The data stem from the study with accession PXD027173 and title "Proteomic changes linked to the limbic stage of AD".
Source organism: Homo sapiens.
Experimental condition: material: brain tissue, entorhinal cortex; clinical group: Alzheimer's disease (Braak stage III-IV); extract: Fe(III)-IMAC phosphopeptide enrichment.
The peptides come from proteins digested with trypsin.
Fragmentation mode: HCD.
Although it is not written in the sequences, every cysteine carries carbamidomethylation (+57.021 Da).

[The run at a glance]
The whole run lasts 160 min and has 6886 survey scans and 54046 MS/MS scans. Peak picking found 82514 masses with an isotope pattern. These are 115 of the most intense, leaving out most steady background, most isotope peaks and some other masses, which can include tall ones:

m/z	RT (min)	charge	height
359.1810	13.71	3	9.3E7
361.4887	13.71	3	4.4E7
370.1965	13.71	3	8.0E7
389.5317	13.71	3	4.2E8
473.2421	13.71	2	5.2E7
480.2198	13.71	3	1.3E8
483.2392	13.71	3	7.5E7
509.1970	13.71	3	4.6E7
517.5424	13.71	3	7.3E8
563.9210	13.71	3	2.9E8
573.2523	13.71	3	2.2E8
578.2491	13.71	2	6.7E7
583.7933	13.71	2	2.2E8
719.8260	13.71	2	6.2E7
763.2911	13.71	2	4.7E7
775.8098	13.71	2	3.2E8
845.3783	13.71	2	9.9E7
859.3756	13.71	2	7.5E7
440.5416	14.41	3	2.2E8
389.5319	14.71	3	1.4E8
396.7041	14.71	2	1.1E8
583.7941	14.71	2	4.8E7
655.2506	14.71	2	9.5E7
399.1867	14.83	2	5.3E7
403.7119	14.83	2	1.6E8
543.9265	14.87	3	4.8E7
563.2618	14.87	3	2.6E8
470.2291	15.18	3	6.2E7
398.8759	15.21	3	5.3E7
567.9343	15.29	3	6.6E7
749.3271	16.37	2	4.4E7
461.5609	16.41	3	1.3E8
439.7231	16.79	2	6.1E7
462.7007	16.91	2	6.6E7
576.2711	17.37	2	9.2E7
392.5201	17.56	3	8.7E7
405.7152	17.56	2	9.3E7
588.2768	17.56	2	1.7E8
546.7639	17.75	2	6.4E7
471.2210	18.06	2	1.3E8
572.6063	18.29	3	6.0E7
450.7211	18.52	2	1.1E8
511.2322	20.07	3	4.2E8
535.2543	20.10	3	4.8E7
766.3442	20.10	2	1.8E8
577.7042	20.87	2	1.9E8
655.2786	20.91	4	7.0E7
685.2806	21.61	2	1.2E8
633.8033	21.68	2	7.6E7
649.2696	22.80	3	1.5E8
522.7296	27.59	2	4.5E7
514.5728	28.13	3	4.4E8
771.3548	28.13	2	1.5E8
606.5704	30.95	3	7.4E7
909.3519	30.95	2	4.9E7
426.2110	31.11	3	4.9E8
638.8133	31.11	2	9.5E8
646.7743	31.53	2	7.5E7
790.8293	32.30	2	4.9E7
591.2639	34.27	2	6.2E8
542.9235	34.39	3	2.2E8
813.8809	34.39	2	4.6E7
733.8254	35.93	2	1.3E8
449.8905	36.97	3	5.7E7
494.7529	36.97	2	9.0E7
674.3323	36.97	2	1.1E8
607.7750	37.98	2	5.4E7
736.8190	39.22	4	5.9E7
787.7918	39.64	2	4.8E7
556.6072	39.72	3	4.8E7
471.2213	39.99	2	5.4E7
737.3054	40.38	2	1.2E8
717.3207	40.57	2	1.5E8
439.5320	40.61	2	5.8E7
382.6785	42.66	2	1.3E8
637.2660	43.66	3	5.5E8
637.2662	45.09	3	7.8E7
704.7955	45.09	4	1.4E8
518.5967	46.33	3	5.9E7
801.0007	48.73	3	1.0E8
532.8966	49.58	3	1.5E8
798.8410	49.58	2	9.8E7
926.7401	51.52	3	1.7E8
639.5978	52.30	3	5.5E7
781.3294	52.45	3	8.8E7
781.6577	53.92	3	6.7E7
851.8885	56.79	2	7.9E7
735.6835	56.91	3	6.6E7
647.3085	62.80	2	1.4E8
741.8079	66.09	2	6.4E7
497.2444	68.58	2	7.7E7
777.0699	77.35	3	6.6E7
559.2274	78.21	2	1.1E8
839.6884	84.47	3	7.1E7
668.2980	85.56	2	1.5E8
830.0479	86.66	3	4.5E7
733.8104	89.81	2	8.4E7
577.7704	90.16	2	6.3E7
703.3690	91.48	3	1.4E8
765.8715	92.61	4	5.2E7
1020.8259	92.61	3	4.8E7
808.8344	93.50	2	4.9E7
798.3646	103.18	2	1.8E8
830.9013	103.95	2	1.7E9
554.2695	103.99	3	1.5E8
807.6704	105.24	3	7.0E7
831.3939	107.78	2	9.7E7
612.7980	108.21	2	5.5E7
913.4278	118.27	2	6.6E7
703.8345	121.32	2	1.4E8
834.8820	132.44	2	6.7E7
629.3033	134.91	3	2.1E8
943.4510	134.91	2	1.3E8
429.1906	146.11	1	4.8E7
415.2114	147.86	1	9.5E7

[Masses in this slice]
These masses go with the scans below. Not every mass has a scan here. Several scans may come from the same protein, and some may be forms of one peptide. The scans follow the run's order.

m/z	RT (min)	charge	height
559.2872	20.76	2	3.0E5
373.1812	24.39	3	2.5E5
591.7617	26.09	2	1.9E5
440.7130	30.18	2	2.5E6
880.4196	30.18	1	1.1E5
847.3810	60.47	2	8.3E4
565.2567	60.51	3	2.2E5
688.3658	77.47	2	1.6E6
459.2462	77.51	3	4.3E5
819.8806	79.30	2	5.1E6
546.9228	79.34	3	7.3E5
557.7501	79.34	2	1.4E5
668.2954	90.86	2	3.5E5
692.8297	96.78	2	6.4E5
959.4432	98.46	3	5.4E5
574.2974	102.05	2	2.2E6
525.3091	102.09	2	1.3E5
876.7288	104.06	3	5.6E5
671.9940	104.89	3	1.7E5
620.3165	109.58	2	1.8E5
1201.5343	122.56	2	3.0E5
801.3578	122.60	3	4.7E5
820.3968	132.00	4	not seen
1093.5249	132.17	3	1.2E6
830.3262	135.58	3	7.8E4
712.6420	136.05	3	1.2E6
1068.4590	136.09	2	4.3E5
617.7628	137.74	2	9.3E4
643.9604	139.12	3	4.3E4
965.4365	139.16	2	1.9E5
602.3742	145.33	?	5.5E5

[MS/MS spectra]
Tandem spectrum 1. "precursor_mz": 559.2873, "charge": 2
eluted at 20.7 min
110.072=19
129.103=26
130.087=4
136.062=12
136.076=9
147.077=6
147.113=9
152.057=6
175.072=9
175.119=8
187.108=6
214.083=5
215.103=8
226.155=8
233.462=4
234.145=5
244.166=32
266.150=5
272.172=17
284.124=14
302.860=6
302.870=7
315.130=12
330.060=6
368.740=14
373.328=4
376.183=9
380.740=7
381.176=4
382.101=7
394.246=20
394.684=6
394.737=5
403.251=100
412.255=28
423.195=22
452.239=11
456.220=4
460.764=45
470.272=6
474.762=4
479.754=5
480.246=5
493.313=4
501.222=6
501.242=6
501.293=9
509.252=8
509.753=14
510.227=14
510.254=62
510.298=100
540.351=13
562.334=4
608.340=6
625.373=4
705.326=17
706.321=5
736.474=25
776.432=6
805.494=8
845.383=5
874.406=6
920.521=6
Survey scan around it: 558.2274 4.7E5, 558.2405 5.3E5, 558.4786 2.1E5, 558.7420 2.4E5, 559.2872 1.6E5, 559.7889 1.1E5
Plausible peptides: {"VDS[Phospho]PVKPAPK": "confident"}
Annotated peaks:
ion	m/z
y1-18	129.103
y1-17	130.087
y1	147.113
a2	187.108
b2	215.103
y2-18	226.155
y2	244.166
int(PAP)	266.150
b3-98	284.124
y7^2	368.740
b4-98	381.176
b3	382.101
y4-18	394.246
y8-98^2	403.251
y4	412.255
y8^2	452.239
y9-98^2	460.764
b5-98	480.246
int(PVKPA)	493.313
y9-17^2	501.242
y9^2	509.753
precursor-98^2	510.298
y5	540.351
b6-98	608.340
b6	706.321
y7	736.474
b8-98	776.432
y8-98	805.494
b8	874.406
y9-98	920.521

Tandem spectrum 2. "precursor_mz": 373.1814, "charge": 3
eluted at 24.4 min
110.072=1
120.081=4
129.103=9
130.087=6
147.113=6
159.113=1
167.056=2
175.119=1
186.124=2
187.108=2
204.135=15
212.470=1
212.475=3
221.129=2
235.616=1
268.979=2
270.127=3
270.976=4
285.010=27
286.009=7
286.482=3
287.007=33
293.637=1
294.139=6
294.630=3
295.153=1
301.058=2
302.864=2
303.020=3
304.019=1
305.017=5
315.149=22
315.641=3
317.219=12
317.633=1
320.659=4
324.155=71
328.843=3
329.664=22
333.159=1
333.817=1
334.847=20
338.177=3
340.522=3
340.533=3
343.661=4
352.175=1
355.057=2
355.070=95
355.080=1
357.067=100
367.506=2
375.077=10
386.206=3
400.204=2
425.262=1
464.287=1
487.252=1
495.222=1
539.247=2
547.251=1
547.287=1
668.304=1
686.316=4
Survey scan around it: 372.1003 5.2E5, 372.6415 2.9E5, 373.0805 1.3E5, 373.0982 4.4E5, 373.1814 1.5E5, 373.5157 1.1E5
Plausible peptides: {"KKDDS[Phospho]FLGK": "fairly confident"}
Annotated peaks:
ion	m/z
immonium F	120.081
b2^2	129.103
y1-17	130.087
y1	147.113
y3^2	159.113
y2-18	186.124
y2-17	187.108
y2	204.135
b4-17^2	235.616
y3	317.219
precursor-98^3	340.522
b6-98^2	352.175
precursor-17^3	367.506
y4	464.287
b4	487.252
y8^2	495.222

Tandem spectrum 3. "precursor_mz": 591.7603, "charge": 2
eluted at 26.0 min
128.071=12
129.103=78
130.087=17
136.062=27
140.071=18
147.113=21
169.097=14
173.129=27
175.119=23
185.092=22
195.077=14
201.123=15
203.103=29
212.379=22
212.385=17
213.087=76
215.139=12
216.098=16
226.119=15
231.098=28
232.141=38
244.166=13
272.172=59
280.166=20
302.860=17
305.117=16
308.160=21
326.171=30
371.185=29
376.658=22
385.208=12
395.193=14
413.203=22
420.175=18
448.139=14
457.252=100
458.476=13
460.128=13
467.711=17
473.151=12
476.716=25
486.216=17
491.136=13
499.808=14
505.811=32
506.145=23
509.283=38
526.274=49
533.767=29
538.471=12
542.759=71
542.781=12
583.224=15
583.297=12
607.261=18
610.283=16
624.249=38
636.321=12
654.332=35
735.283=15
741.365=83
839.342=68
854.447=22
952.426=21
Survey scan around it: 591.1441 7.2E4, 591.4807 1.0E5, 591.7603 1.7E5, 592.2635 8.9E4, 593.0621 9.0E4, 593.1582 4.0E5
Plausible peptides: {"ETLSQS[Phospho]PQGR": "confident"}
Annotated peaks:
ion	m/z
int(LS-28)	173.129
y1	175.119
int(LS)	201.123
a2	203.103
b2-18	213.087
int(TL)	215.139
int(SQ)	216.098
int(PQ)	226.119
b2	231.098
y2	232.141
b3-18	326.171
y7-98^2	371.185
y6^2	376.658
b4-18	413.203
y7^2	420.175
y4	457.252
y8-18^2	467.711
y8^2	476.716
y5-98	526.274
y5	624.249
y6-98	654.332
y6-17	735.283
y7-98	741.365
y7	839.342
y8-98	854.447
y8	952.426

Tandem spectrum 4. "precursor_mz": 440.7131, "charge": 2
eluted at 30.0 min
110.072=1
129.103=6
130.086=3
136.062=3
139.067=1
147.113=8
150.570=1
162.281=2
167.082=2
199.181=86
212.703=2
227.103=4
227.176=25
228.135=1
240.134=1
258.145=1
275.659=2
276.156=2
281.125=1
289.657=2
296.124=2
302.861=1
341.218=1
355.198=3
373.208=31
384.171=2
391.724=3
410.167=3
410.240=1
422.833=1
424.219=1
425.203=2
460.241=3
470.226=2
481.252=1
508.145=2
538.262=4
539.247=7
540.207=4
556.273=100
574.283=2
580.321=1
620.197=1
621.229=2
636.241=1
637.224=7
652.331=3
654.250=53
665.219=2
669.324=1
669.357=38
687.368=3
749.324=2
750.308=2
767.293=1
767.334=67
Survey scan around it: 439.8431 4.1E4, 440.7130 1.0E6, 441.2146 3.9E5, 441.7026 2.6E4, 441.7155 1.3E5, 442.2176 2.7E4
Plausible peptides: {"ILNS[Phospho]PEK": "confident"}
Annotated peaks:
ion	m/z
y1-18	129.103
y1-17	130.086
y1	147.113
a2	199.181
int(PE)	227.103
b2	227.176
int(LN)	228.135
y2-18	258.145
y2	276.156
b3	341.218
y3-18	355.198
y3	373.208
y6^2	384.171
precursor-98^2	391.724
b4-98	410.240
int(NS[Phospho]PE)	508.145
y4	540.207
y5-98	556.273
y5-18	636.241
y5-17	637.224
y5	654.250
y6-98	669.357
y6-18	749.324
y6-17	750.308
y6	767.334

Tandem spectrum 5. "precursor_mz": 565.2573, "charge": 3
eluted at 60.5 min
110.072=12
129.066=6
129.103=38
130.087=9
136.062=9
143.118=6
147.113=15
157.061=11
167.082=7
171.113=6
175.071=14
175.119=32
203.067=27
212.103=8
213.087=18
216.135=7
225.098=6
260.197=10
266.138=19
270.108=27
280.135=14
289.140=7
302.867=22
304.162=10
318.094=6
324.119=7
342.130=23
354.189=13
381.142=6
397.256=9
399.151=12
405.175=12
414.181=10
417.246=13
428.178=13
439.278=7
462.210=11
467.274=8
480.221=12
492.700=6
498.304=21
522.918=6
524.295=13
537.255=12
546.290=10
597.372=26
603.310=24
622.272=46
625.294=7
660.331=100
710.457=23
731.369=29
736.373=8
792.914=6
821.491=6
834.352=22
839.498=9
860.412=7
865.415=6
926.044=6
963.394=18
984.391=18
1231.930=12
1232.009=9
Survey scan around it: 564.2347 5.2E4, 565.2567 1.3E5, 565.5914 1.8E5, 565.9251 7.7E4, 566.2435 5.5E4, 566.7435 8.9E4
Plausible peptides: {"RGS[Phospho]ALGPDEAGGELER": "confident"}
Annotated peaks:
ion	m/z
y1	175.119
int(GPD)	270.108
y2	304.162
int(PDE-18)	324.119
int(PDE)	342.130
b4-98	354.189
int(GPDE)	399.151
y3	417.246
b5-98	467.274
b6-98	524.295
y4	546.290
y5	603.310
b6	622.272
y6	660.331
y7	731.369
b8-98	736.373
b8	834.352
y8	860.412
b9-98	865.415
b9	963.394

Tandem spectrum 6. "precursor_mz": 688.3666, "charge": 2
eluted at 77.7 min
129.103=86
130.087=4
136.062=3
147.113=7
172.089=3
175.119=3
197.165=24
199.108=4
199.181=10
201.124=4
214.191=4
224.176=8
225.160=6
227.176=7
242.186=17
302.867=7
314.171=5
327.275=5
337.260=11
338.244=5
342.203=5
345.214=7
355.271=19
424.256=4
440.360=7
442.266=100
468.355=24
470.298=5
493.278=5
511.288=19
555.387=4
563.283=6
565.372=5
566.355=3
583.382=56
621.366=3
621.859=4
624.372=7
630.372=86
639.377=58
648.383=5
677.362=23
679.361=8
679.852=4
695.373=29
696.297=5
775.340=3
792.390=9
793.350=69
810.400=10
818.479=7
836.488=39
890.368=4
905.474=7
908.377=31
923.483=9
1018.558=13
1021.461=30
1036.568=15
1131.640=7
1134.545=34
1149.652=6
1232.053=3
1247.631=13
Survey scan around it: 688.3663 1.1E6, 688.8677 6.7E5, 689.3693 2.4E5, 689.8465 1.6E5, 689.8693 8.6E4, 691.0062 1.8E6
Plausible peptides: {"KLLLDPSS[Phospho]PPTK": "confident"}
Annotated peaks:
ion	m/z
y1-18	129.103
y1-17	130.087
y1	147.113
int(PT)	199.108
int(LL-28)	199.181
a2	214.191
b2-18	224.176
b2-17	225.160
int(LL)	227.176
b2	242.186
a3	327.275
b3-18	337.260
b3-17	338.244
int(LLD)	342.203
y3	345.214
b3	355.271
y4-18	424.256
a4	440.360
y4	442.266
b4	468.355
y5-98	511.288
a5	555.387
b5-18	565.372
b5-17	566.355
b5	583.382
precursor-98^2	639.377
precursor-18^2	679.361
precursor-17^2	679.852
y7-98	695.373
y6	696.297
y7-18	775.340
y7	793.350
y8-98	810.400
b8-98	836.488
y8-18	890.368
y8	908.377
y9-98	923.483
y9	1021.461
y10-98	1036.568
b11-98	1131.640
y10	1134.545
y11-98	1149.652
y11	1247.631

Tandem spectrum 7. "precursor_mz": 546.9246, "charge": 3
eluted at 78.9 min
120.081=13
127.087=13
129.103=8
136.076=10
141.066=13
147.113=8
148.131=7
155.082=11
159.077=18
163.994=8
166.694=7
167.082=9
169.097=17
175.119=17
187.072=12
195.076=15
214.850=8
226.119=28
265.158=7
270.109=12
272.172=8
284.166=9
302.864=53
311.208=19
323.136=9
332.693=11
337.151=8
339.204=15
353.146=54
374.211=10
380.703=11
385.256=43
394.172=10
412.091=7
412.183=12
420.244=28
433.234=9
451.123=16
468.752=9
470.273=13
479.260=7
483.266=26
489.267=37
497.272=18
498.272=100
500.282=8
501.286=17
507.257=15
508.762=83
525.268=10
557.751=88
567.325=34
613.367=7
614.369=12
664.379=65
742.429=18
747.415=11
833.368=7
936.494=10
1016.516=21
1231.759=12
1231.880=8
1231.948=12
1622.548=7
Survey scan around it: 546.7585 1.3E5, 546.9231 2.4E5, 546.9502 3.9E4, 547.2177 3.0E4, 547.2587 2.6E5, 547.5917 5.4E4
Plausible peptides: {"GEGPAIPGDT[Phospho]PPPTPR": "confident"}
Annotated peaks:
ion	m/z
a2	159.077
y1	175.119
b2	187.072
int(GPA)	226.119
int(PGD)	270.109
y2	272.172
y5^2	284.166
b4-18	323.136
y6^2	332.693
int(GPAI)	339.204
y7-98^2	374.211
b5-18	394.172
b5	412.183
int(PGDT[Phospho])	451.123
y4	470.273
a6	497.272
b6-18	507.257
y10-98^2	508.762
b6	525.268
y10^2	557.751
y5	567.325
y6	664.379
y7-98	747.415
y10-98	1016.516

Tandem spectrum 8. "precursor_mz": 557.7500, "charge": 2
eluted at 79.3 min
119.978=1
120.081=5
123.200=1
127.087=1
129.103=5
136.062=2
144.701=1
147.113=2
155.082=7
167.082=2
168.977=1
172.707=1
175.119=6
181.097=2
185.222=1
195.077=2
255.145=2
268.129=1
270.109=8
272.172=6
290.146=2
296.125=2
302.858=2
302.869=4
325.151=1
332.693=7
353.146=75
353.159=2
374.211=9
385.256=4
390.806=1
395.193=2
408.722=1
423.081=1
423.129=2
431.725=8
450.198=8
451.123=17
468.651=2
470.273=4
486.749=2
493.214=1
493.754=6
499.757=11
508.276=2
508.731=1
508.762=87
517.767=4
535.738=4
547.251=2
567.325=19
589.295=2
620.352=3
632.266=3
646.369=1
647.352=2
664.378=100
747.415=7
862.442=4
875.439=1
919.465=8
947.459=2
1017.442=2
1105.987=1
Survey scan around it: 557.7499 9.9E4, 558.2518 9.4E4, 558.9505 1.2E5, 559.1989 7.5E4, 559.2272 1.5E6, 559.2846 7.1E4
Compared with scan 7, this peptide measures about 524.27 Da lighter. The two peak together, so the shorter may have broken off the longer in the ion source. The peaks in common include that scan's y1, y2, y4, y5, y6 and y6^2.
Plausible peptides: {"PGDT[Phospho]PPPTPR": "confident"}
Annotated peaks:
ion	m/z
a2	127.087
b2	155.082
y1	175.119
y2-17	255.145
b3	270.109
y2	272.172
y6^2	332.693
b4-98	353.146
y7-98^2	374.211
a4	423.129
y8-98^2	431.725
b5-98	450.198
b4	451.123
y4	470.273
precursor-98^2	508.762
b6-98	547.251
y5	567.325
y6-18	646.369
y6-17	647.352
y6	664.378
y7-98	747.415
y8-98	862.442
y9-98	919.465
y9	1017.442

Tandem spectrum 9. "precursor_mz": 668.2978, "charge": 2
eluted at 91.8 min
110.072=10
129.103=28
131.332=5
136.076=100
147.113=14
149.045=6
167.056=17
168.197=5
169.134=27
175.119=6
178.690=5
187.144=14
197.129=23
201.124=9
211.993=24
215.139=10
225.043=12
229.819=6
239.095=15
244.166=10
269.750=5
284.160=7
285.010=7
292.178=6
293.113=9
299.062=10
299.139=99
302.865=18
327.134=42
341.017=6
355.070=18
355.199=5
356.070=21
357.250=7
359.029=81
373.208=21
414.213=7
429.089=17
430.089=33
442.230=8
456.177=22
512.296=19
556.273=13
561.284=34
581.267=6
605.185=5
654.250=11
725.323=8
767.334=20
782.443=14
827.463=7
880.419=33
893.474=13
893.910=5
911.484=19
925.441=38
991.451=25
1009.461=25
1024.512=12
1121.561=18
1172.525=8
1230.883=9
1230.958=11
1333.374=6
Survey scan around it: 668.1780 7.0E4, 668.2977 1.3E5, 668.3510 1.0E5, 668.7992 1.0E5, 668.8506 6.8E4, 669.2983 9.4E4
Relative to scan 4, this peptide measures about 455.17 Da heavier. Shared peaks include that scan's y1, y3, y5 and y6.
Plausible peptides: {"YYEILNS[Phospho]PEK": "confident"}
Annotated peaks:
ion	m/z
y1-18	129.103
immonium Y	136.076
y1	147.113
int(YE)	293.113
a2	299.139
b2	327.134
y3-18	355.199
y3	373.208
y4-98	442.230
b3	456.177
y5-98	556.273
y5	654.250
y6	767.334
y7-98	782.443
y7	880.419
y8-98	911.484
y8-18	991.451
y8	1009.461
y9	1172.525

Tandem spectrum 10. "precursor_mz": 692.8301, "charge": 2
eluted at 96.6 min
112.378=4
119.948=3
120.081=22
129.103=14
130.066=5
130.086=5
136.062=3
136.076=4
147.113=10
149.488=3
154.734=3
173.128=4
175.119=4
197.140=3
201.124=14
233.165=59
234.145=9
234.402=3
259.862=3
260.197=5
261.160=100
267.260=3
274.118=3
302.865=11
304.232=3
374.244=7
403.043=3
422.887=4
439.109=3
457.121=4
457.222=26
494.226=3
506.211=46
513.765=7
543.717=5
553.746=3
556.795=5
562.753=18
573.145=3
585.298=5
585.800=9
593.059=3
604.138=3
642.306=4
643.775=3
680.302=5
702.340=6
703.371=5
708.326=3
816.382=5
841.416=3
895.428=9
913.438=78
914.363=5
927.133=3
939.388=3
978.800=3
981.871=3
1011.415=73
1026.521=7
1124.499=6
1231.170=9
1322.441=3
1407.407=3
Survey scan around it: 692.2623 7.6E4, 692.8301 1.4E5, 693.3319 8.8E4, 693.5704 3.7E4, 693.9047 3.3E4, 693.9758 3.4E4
Plausible peptides: {"FLIPNAS[Phospho]QAESK": "fairly confident"}
Annotated peaks:
ion	m/z
immonium F	120.081
y1-18	129.103
y1-17	130.086
y1	147.113
a2	233.165
y2	234.145
b2	261.160
b3	374.244
y9-98^2	457.222
y9^2	506.211
y10-98^2	513.765
y10-18^2	553.746
y10^2	562.753
y7-98	702.340
y8-98	816.382
y9-98	913.438
y8	914.363
y9	1011.415
y10-98	1026.521
y10	1124.499

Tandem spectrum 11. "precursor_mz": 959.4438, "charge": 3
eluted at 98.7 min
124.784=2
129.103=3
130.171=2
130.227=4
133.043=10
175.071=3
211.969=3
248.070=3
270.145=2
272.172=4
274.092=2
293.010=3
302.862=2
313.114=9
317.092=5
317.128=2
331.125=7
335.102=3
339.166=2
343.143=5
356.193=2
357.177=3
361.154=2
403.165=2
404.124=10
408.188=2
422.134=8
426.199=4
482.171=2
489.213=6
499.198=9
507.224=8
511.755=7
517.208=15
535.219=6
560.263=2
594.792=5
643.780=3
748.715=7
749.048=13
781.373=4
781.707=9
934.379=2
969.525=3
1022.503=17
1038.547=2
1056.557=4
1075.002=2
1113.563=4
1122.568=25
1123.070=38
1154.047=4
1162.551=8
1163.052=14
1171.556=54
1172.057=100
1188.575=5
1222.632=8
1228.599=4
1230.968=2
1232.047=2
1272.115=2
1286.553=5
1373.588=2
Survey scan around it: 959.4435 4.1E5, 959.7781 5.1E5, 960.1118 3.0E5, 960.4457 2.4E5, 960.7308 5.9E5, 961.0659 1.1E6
Plausible peptides: {"SSCSLPPSLTTSTLASPS[Phospho]PPSSGHSTPR": "fairly confident"}
Annotated peaks:
ion	m/z
immonium C(cam)	133.043
b2	175.071
int(SC)	248.070
y2	272.172
b3-18	317.092
b3	335.102
int(CSL-18)	343.143
y3-17	356.193
int(CSL)	361.154
b4-18	404.124
b4	422.134
int(PPSSG)	426.199
a5	507.224
y10^2	511.755
b5-18	517.208
b5	535.219
y12-98^2	594.792
y12^2	643.780
y10	1022.503
y23-98^2	1122.568
y23-98^2 13C	1123.070
y23-18^2	1162.551
y23-17^2	1163.052
y23^2	1171.556
y23^2 13C	1172.057
y12-98	1188.575
y25-98^2	1222.632
y12	1286.553
y13	1373.588

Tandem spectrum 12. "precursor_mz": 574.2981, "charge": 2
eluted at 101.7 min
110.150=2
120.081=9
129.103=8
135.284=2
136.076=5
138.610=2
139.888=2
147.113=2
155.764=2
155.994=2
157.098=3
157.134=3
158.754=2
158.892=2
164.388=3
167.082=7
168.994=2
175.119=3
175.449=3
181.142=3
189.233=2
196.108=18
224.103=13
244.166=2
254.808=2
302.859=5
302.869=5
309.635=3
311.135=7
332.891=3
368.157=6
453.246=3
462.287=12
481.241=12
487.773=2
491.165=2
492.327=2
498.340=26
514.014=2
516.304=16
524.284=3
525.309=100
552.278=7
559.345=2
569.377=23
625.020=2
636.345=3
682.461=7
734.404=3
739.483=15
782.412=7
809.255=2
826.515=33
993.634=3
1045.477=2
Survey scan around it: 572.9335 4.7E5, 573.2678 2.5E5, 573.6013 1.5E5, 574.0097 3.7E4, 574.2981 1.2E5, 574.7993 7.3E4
Plausible peptides: {"GS[Phospho]PSGLAPILR": "confident"}
Annotated peaks:
ion	m/z
y1	175.119
b3-98	224.103
b4-98	311.135
b5-98	368.157
y9^2	462.287
b6-98	481.241
y4	498.340
precursor-98^2	525.309
b7-98	552.278
y5	569.377
y6	682.461
y7	739.483
y8	826.515

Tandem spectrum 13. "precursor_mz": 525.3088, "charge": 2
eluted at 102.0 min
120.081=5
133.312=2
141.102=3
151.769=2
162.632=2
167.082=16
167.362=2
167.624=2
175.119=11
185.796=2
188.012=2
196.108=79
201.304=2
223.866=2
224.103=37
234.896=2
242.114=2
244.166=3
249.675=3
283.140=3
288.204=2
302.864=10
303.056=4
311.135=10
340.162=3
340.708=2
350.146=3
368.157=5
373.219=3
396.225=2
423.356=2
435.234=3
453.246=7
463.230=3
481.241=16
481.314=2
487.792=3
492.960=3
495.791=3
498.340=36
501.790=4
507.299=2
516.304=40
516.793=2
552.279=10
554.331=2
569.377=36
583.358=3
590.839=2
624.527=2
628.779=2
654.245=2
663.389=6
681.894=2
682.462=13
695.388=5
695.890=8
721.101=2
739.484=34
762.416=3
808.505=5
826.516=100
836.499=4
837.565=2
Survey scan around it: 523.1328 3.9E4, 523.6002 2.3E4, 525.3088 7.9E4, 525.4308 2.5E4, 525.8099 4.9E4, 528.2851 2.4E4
Compared with scan 12, the neutral mass is about 97.98 Da lighter. Recurring here: that scan's y1, y4, y5, y6, y7 and y8.
Plausible peptides: {"GS[Dehydrated]PSGLAPILR": "leaning", "GSPS[Dehydrated]GLAPILR": "doubtful"}
Annotated peaks (first sequence):
ion	m/z
int(S[Dehydrated]P)	167.082
y1	175.119
a3	196.108
b3	224.103
int(PSG)	242.114
a4	283.140
y2	288.204
b4	311.135
a5	340.162
b5-18	350.146
b5	368.157
a6	453.246
b6-18	463.230
b6	481.241
y4-17	481.314
y10-18^2	487.792
y4	498.340
precursor-18^2	516.304
precursor-17^2	516.793
b7	552.279
y5	569.377
y6	682.462
y7	739.484
b9	762.416
y8-18	808.505
y8	826.516

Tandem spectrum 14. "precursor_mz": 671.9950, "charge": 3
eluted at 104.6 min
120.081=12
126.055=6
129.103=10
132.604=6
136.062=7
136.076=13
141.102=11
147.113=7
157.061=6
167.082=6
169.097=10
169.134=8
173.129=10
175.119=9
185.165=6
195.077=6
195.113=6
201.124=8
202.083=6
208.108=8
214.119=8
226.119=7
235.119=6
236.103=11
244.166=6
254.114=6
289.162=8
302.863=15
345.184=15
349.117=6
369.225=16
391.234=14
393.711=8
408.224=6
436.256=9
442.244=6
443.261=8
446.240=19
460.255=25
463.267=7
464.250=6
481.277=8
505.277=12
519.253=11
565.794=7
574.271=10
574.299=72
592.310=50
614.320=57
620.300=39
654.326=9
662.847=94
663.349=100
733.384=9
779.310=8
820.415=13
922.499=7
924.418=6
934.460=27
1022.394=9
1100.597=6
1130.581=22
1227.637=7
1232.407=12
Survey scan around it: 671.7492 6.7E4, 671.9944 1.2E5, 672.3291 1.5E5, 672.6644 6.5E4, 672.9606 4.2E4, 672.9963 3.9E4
Plausible peptides: {"SS[Phospho]PPLQPPPVNSLTTENR": "leaning", "S[Phospho]SPPLQPPPVNSLTTENR": "doubtful"}
Annotated peaks (first sequence):
ion	m/z
b2-98	157.061
y1	175.119
b3-98	254.114
y2	289.162
int(PPPV)	391.234
int(PPVN)	408.224
int(PPLQ)	436.256
b5-98	464.250
int(PPPVN)	505.277
y4	519.253
y10^2	565.794
b6-98	592.310
y11^2	614.320
y5	620.300
y12^2	662.847
y12^2 13C	663.349
y6	733.384
y7	820.415
y8	934.460
y10	1130.581
y11	1227.637

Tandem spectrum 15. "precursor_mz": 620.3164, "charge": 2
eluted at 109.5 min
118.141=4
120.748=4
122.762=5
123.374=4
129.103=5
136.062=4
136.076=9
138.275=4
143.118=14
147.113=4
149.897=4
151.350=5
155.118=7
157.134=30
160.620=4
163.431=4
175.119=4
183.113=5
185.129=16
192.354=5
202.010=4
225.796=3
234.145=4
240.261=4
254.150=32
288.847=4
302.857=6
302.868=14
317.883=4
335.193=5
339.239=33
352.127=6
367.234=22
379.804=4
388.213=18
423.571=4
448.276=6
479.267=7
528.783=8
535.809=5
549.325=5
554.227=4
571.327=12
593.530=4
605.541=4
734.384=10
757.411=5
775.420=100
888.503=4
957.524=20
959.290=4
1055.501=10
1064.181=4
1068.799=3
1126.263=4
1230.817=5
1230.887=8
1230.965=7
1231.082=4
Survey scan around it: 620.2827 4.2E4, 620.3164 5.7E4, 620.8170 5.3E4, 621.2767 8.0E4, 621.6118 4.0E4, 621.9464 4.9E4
Plausible peptides: {"ALS[Phospho]LPETLTSK": "confident"}
Annotated peaks:
ion	m/z
y1-18	129.103
y1	147.113
a2	157.134
b2	185.129
y2	234.145
b3-98	254.150
y3	335.193
b3	352.127
b4-98	367.234
y7^2	388.213
y4	448.276
y9-98^2	479.267
y10-98^2	535.809
y5	549.325
precursor-98^2	571.327
y7-18	757.411
y7	775.420
y8	888.503
y9-98	957.524
y9	1055.501

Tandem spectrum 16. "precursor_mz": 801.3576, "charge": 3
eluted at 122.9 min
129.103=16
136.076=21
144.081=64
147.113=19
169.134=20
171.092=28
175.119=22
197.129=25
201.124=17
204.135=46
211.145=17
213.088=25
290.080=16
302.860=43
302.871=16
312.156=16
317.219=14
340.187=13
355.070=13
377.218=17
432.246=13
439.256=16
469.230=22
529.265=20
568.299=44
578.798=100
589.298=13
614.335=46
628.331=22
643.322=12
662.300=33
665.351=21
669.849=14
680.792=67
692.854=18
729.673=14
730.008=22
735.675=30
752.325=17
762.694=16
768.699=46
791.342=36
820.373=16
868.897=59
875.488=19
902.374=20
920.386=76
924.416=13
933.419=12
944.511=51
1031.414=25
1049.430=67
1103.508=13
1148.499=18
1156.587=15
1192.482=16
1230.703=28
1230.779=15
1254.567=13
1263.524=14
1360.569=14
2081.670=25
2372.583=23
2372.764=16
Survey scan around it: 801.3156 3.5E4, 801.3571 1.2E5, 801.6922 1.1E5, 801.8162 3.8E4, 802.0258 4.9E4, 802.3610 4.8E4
Plausible peptides: {"VPLEEPPLS[Phospho]PDVEEEDDDLGK": "confident"}
Annotated peaks:
ion	m/z
y1-18	129.103
y1	147.113
a2	169.134
b2	197.129
y2	204.135
int(PL)	211.145
int(PD)	213.088
int(PDV)	312.156
y3	317.219
int(PLE)	340.187
y4	432.246
b4	439.256
int(PLEE)	469.230
y5-18	529.265
b5	568.299
y6	662.300
b6	665.351
y12^2	680.792
precursor-98^3	768.699
y7	791.342
y15-98^2	820.373
y16-98^2	868.897
b8	875.488
y8-18	902.374
y8	920.386
y17-98^2	933.419
b9-98	944.511
y9-18	1031.414
y9	1049.430
y10	1148.499
b11-98	1156.587
b11	1254.567
y11	1263.524
y12	1360.569

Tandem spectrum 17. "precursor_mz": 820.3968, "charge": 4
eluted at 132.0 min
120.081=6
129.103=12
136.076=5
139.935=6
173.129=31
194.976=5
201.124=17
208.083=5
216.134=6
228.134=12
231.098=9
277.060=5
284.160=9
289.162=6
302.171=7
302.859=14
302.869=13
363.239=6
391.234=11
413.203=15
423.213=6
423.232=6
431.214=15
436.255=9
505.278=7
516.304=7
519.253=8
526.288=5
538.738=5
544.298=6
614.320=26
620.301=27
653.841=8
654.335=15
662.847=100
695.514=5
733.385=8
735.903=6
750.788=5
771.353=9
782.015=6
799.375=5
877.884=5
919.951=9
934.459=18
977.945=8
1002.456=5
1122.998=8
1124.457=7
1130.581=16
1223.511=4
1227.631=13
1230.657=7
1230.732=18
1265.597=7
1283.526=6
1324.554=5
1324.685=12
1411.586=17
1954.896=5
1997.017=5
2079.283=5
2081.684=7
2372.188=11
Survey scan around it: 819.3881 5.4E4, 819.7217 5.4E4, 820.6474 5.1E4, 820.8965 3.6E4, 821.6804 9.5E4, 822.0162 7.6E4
Plausible peptides: {"SLTEISTDFDRSS[Phospho]PPLQPPPVNSLTTENR": "leaning", "SLTEISTDFDRS[Phospho]SPPLQPPPVNSLTTENR": "doubtful"}
Annotated peaks (first sequence):
ion	m/z
immonium F	120.081
a2	173.129
b2	201.124
int(TE)	231.098
b3-18	284.160
y2	289.162
b3	302.171
int(PPPV)	391.234
b4-18	413.203
b4	431.214
int(PPLQ)	436.255
int(PPPVN)	505.278
a5	516.304
y4	519.253
b5-18	526.288
b5	544.298
y11^2	614.320
y5	620.301
y12-18^2	653.841
y12-17^2	654.335
y12^2	662.847
y6	733.385
y8	934.459
b17^2	977.945
y10	1130.581
y11	1227.631
b11	1265.597
y12	1324.685
b17	1954.896

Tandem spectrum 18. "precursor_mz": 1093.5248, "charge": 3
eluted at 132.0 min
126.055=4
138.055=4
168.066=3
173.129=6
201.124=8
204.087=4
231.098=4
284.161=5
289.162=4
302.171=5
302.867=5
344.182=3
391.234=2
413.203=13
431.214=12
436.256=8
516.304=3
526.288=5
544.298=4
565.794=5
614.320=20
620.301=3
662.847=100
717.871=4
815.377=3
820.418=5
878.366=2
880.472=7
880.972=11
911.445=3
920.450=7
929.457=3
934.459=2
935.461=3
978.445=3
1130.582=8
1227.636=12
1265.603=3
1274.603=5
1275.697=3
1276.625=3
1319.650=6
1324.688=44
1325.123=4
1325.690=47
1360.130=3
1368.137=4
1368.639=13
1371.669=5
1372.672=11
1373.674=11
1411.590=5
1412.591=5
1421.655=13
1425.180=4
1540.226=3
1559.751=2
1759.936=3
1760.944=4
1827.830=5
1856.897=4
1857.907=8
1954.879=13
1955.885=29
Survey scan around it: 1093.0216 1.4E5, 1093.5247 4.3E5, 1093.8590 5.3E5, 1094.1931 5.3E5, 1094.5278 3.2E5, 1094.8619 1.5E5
Plausible peptides: {"SLTEISTDFDRSS[Phospho]PPLQPPPVNSLTTENR": "leaning", "SLTEISTDFDRS[Phospho]SPPLQPPPVNSLTTENR": "doubtful"}
Annotated peaks (first sequence):
ion	m/z
a2	173.129
b2	201.124
int(TE)	231.098
b3-18	284.161
y2	289.162
b3	302.171
int(LTE)	344.182
int(PPPV)	391.234
b4-18	413.203
b4	431.214
int(PPLQ)	436.256
a5	516.304
b5-18	526.288
b5	544.298
y10^2	565.794
y11^2	614.320
y5	620.301
y12^2	662.847
y13-18^2	717.871
y7	820.418
y16^2	880.472
y16^2 13C	880.972
y8	934.459
y8 13C	935.461
y10	1130.582
y11	1227.636
b11	1265.603
y12	1324.688
y12 13C	1325.690
y24^2	1368.137
b25-18^2	1371.669
b13-98	1421.655
y16	1759.936
y16 13C	1760.944
b17-98	1856.897
b17-98 13C	1857.907
b17	1954.879
b17 13C	1955.885

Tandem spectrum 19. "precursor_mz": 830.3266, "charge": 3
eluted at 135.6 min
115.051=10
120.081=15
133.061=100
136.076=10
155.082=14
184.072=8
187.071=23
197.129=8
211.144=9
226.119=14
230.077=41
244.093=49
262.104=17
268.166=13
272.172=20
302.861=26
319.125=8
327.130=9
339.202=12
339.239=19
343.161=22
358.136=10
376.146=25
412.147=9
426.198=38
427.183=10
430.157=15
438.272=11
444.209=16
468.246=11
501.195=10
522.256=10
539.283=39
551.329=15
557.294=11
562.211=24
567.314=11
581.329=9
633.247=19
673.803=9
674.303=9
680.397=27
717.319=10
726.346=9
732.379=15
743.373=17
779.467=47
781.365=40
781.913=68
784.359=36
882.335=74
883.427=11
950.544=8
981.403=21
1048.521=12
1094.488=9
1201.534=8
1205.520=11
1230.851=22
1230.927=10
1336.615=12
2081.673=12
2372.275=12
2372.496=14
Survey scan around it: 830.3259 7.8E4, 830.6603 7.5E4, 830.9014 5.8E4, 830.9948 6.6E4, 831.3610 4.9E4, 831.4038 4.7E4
Plausible peptides: {"DNLTLWTS[Phospho]DTQGDEAEAGEGGEN": "tentative", "DNLTLWTSDT[Phospho]QGDEAEAGEGGEN": "doubtful", "DNLTLWT[Phospho]SDTQGDEAEAGEGGEN": "doubtful"}
Annotated peaks (first sequence):
ion	m/z
y1-18	115.051
y1	133.061
b2	230.077
y2-18	244.093
y2	262.104
y3	319.125
b3	343.161
y4-18	358.136
y4	376.146
b4-18	426.198
b4-17	427.183
int(QGDE)	430.157
b4	444.209
b5-18	539.283
b5	557.294
y6	562.211
y7	633.247
b6-17	726.346
b6	743.373

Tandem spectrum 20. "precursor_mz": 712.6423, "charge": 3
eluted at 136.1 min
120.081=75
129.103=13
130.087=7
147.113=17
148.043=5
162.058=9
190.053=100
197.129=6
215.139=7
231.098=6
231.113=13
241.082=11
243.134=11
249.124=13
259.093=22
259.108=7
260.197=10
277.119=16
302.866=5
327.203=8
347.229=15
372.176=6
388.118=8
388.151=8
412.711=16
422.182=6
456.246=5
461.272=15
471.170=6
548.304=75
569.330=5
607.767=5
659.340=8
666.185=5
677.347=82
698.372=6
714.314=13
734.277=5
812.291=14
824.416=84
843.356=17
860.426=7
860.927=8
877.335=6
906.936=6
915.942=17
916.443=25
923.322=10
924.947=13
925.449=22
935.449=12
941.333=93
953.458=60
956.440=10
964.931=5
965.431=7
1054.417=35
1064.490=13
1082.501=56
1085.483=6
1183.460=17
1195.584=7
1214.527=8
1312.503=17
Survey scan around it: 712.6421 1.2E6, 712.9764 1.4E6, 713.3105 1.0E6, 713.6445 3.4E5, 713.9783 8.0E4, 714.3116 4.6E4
Plausible peptides: {"[Acetyl]-M[Oxidation]ES[Phospho]PTKEIEEFESNSLK": "fairly confident"}
Annotated peaks:
ion	m/z
immonium F	120.081
y1-18	129.103
y1-17	130.087
y1	147.113
a1	162.058
b1	190.053
int(EI-28)	215.139
int(EE-28)	231.098
int(EE-18)	241.082
int(EI)	243.134
int(EF-28)	249.124
int(EE)	259.093
int(EF-18)	259.108
y2	260.197
int(EF)	277.119
int(PTK)	327.203
y3	347.229
int(EIE)	372.176
b3-98	388.118
y7^2	412.711
b7-98^2	422.182
int(PTKE)	456.246
y4	461.272
b7^2	471.170
y5	548.304
int(PTKEI)	569.330
b10-98^2	607.767
y6-18	659.340
b5-18	666.185
y6	677.347
int(PTKEIE)	698.372
b6-98	714.314
b6	812.291
y7	824.416
b7-98	843.356
y15-98^2	860.426
y15-98^2 13C	860.927
b7-64	877.335
b7-18	923.322
y16-98^2	924.947
y16-98^2 13C	925.449
y8-18	935.449
b7	941.333
y8	953.458
b8-98	956.440
y16-18^2	964.931
y16-17^2	965.431
b8	1054.417
y9-18	1064.490
y9	1082.501
b9-98	1085.483
b9	1183.460
y10	1195.584
b10-98	1214.527
b10	1312.503

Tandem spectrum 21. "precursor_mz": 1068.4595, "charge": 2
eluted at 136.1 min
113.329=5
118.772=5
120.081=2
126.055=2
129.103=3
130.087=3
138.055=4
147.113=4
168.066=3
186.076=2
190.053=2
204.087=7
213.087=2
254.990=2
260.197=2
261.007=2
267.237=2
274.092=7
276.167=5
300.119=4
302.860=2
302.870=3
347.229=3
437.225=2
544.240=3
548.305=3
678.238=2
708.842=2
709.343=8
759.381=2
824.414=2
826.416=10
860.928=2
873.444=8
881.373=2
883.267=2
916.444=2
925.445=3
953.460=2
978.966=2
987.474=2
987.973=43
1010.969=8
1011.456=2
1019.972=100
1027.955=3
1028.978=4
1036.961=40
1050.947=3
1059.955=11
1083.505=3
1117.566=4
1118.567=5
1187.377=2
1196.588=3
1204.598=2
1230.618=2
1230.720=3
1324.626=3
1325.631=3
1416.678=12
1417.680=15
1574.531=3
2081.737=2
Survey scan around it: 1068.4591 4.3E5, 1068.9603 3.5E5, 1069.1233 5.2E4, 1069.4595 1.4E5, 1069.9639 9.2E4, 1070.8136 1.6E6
The same neutral mass as scan 20, at another charge and at about the same time. The peaks in common include that scan's b1, y1, y2, y3, y5, y7 and y8.
Plausible peptides: {"[Acetyl]-M[Oxidation]ES[Phospho]PTKEIEEFESNSLK": "tentative", "[Acetyl]-M[Oxidation]ESPT[Phospho]KEIEEFESNSLK": "tentative"}
Annotated peaks (first sequence):
ion	m/z
immonium F	120.081
y1-18	129.103
y1-17	130.087
y1	147.113
b1	190.053
y2	260.197
y3	347.229
y5	548.305
y7	824.414
y8	953.460
precursor-17^2	1059.955
y11	1324.626
y11 13C	1325.631

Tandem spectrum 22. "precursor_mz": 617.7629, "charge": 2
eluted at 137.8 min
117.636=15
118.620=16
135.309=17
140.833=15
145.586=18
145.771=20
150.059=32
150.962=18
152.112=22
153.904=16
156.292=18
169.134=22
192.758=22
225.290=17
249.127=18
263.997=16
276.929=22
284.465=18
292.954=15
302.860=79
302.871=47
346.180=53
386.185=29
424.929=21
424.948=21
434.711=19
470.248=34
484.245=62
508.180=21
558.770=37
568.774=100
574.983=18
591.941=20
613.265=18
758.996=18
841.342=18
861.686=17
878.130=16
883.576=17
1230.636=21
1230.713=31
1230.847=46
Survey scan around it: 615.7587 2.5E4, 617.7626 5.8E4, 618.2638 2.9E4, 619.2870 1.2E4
Plausible peptides: unidentified

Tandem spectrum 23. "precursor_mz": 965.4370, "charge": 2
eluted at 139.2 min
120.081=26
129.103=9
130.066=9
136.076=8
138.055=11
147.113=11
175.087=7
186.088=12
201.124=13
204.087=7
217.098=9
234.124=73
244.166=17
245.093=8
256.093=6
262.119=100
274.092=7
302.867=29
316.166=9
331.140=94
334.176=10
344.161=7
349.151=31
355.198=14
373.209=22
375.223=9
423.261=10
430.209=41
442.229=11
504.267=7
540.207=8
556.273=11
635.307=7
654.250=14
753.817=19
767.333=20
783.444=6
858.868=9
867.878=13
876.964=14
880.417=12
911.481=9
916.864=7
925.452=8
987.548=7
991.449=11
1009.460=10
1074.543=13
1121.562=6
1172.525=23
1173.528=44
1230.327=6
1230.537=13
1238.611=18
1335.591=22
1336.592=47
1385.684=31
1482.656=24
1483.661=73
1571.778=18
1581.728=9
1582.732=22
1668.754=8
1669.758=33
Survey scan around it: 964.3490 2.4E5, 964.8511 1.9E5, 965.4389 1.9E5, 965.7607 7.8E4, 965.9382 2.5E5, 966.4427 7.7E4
Relative to scan 9, the neutral mass is about 594.28 Da heavier. Recurring here: scan 9's y1, y3, y5, y6, y7, y8 and y9.
Plausible peptides: {"NFSVFYYEILNS[Phospho]PEK": "confident"}
Annotated peaks:
ion	m/z
immonium F	120.081
y1-18	129.103
immonium Y	136.076
y1	147.113
a2	234.124
b2-17	245.093
b2	262.119
int(FSV-18)	316.166
b3-18	331.140
int(FSV)	334.176
b3	349.151
y3-18	355.198
y3	373.209
b4-18	430.209
y4-98	442.229
y4	540.207
y5-98	556.273
y5	654.250
y6	767.333
y7	880.417
y8-98	911.481
y8-18	991.449
y8	1009.460
y9-98	1074.543
y9	1172.525
y10	1335.591
y11	1482.656
y12	1581.728
y13	1668.754

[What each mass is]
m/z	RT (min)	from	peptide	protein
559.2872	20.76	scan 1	VDS[Phospho]PVKPAPK	UNC79
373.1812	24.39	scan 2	KKDDS[Phospho]FLGK	PARVA
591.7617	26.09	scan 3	ETLSQS[Phospho]PQGR	PCBP1
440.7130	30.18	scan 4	ILNS[Phospho]PEK	YWHAZ (or a close relative)
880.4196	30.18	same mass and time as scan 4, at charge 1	ILNS[Phospho]PEK	YWHAZ (or a close relative)
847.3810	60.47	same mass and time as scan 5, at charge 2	RGS[Phospho]ALGPDEAGGELER	PPFIA3
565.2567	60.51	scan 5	RGS[Phospho]ALGPDEAGGELER	PPFIA3
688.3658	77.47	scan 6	KLLLDPSS[Phospho]PPTK	LAMTOR1
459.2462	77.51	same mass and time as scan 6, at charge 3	KLLLDPSS[Phospho]PPTK	LAMTOR1
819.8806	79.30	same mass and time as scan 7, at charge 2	GEGPAIPGDT[Phospho]PPPTPR	PPFIA3
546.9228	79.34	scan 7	GEGPAIPGDT[Phospho]PPPTPR	PPFIA3
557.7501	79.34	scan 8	PGDT[Phospho]PPPTPR	PPFIA3
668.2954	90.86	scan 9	YYEILNS[Phospho]PEK	YWHAZ (or a close relative)
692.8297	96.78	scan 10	FLIPNAS[Phospho]QAESK	YWHAZ
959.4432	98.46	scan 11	SSCSLPPSLTTSTLASPS[Phospho]PPSSGHSTPR	PPFIA3
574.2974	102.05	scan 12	GS[Phospho]PSGLAPILR	SLC4A3
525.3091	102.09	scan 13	GS[Dehydrated]PSGLAPILR (site uncertain)	SLC4A3
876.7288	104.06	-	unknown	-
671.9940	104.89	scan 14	SS[Phospho]PPLQPPPVNSLTTENR (site uncertain)	CYLD
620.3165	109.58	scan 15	ALS[Phospho]LPETLTSK	UNC79
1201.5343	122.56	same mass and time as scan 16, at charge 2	VPLEEPPLS[Phospho]PDVEEEDDDLGK	SLC4A3
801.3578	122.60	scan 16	VPLEEPPLS[Phospho]PDVEEEDDDLGK	SLC4A3
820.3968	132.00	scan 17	SLTEISTDFDRSS[Phospho]PPLQPPPVNSLTTENR (site uncertain)	CYLD
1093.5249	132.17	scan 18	SLTEISTDFDRSS[Phospho]PPLQPPPVNSLTTENR (site uncertain)	CYLD
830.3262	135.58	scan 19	DNLTLWTS[Phospho]DTQGDEAEAGEGGEN (site uncertain)	YWHAZ
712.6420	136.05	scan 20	[Acetyl]-M[Oxidation]ES[Phospho]PTKEIEEFESNSLK	PDE1C
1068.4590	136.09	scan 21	[Acetyl]-M[Oxidation]ES[Phospho]PTKEIEEFESNSLK (site uncertain)	PDE1C
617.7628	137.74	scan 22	unknown	-
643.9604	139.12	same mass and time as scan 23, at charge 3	NFSVFYYEILNS[Phospho]PEK	YWHAZ (or a close relative)
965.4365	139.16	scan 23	NFSVFYYEILNS[Phospho]PEK	YWHAZ (or a close relative)
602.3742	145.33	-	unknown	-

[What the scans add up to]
- Scans 1 and 15: 2 peptides of Protein unc-79 homolog (UNC79, Q9P2D8). These scans cover residues 1240-1250 and 1593-1602 of its 2635 residues.
- Scans 4, 9, 10, 19 and 23: 5 peptides of 14-3-3 protein zeta/delta (YWHAZ, P63104). These scans cover residues 104-115, 173-187 and 223-245 of its 245 residues. 3 of the peptides could also come from a close relative.
- Scans 5, 7, 8 and 11: 4 peptides of Liprin-alpha-3 (PPFIA3, O75145). These scans cover residues 15-30, 651-678 and 705-720 of its 1194 residues.
- Scans 12, 13 and 16: 2 peptides of Anion exchange protein 3 (SLC4A3, P48751). These scans cover residues 20-40 and 296-306 of its 1232 residues.
- Scans 14, 17 and 18: 2 peptides of Ubiquitin carboxyl-terminal hydrolase CYLD (CYLD, Q9NQC7). These scans cover residues 387-415 of its 956 residues.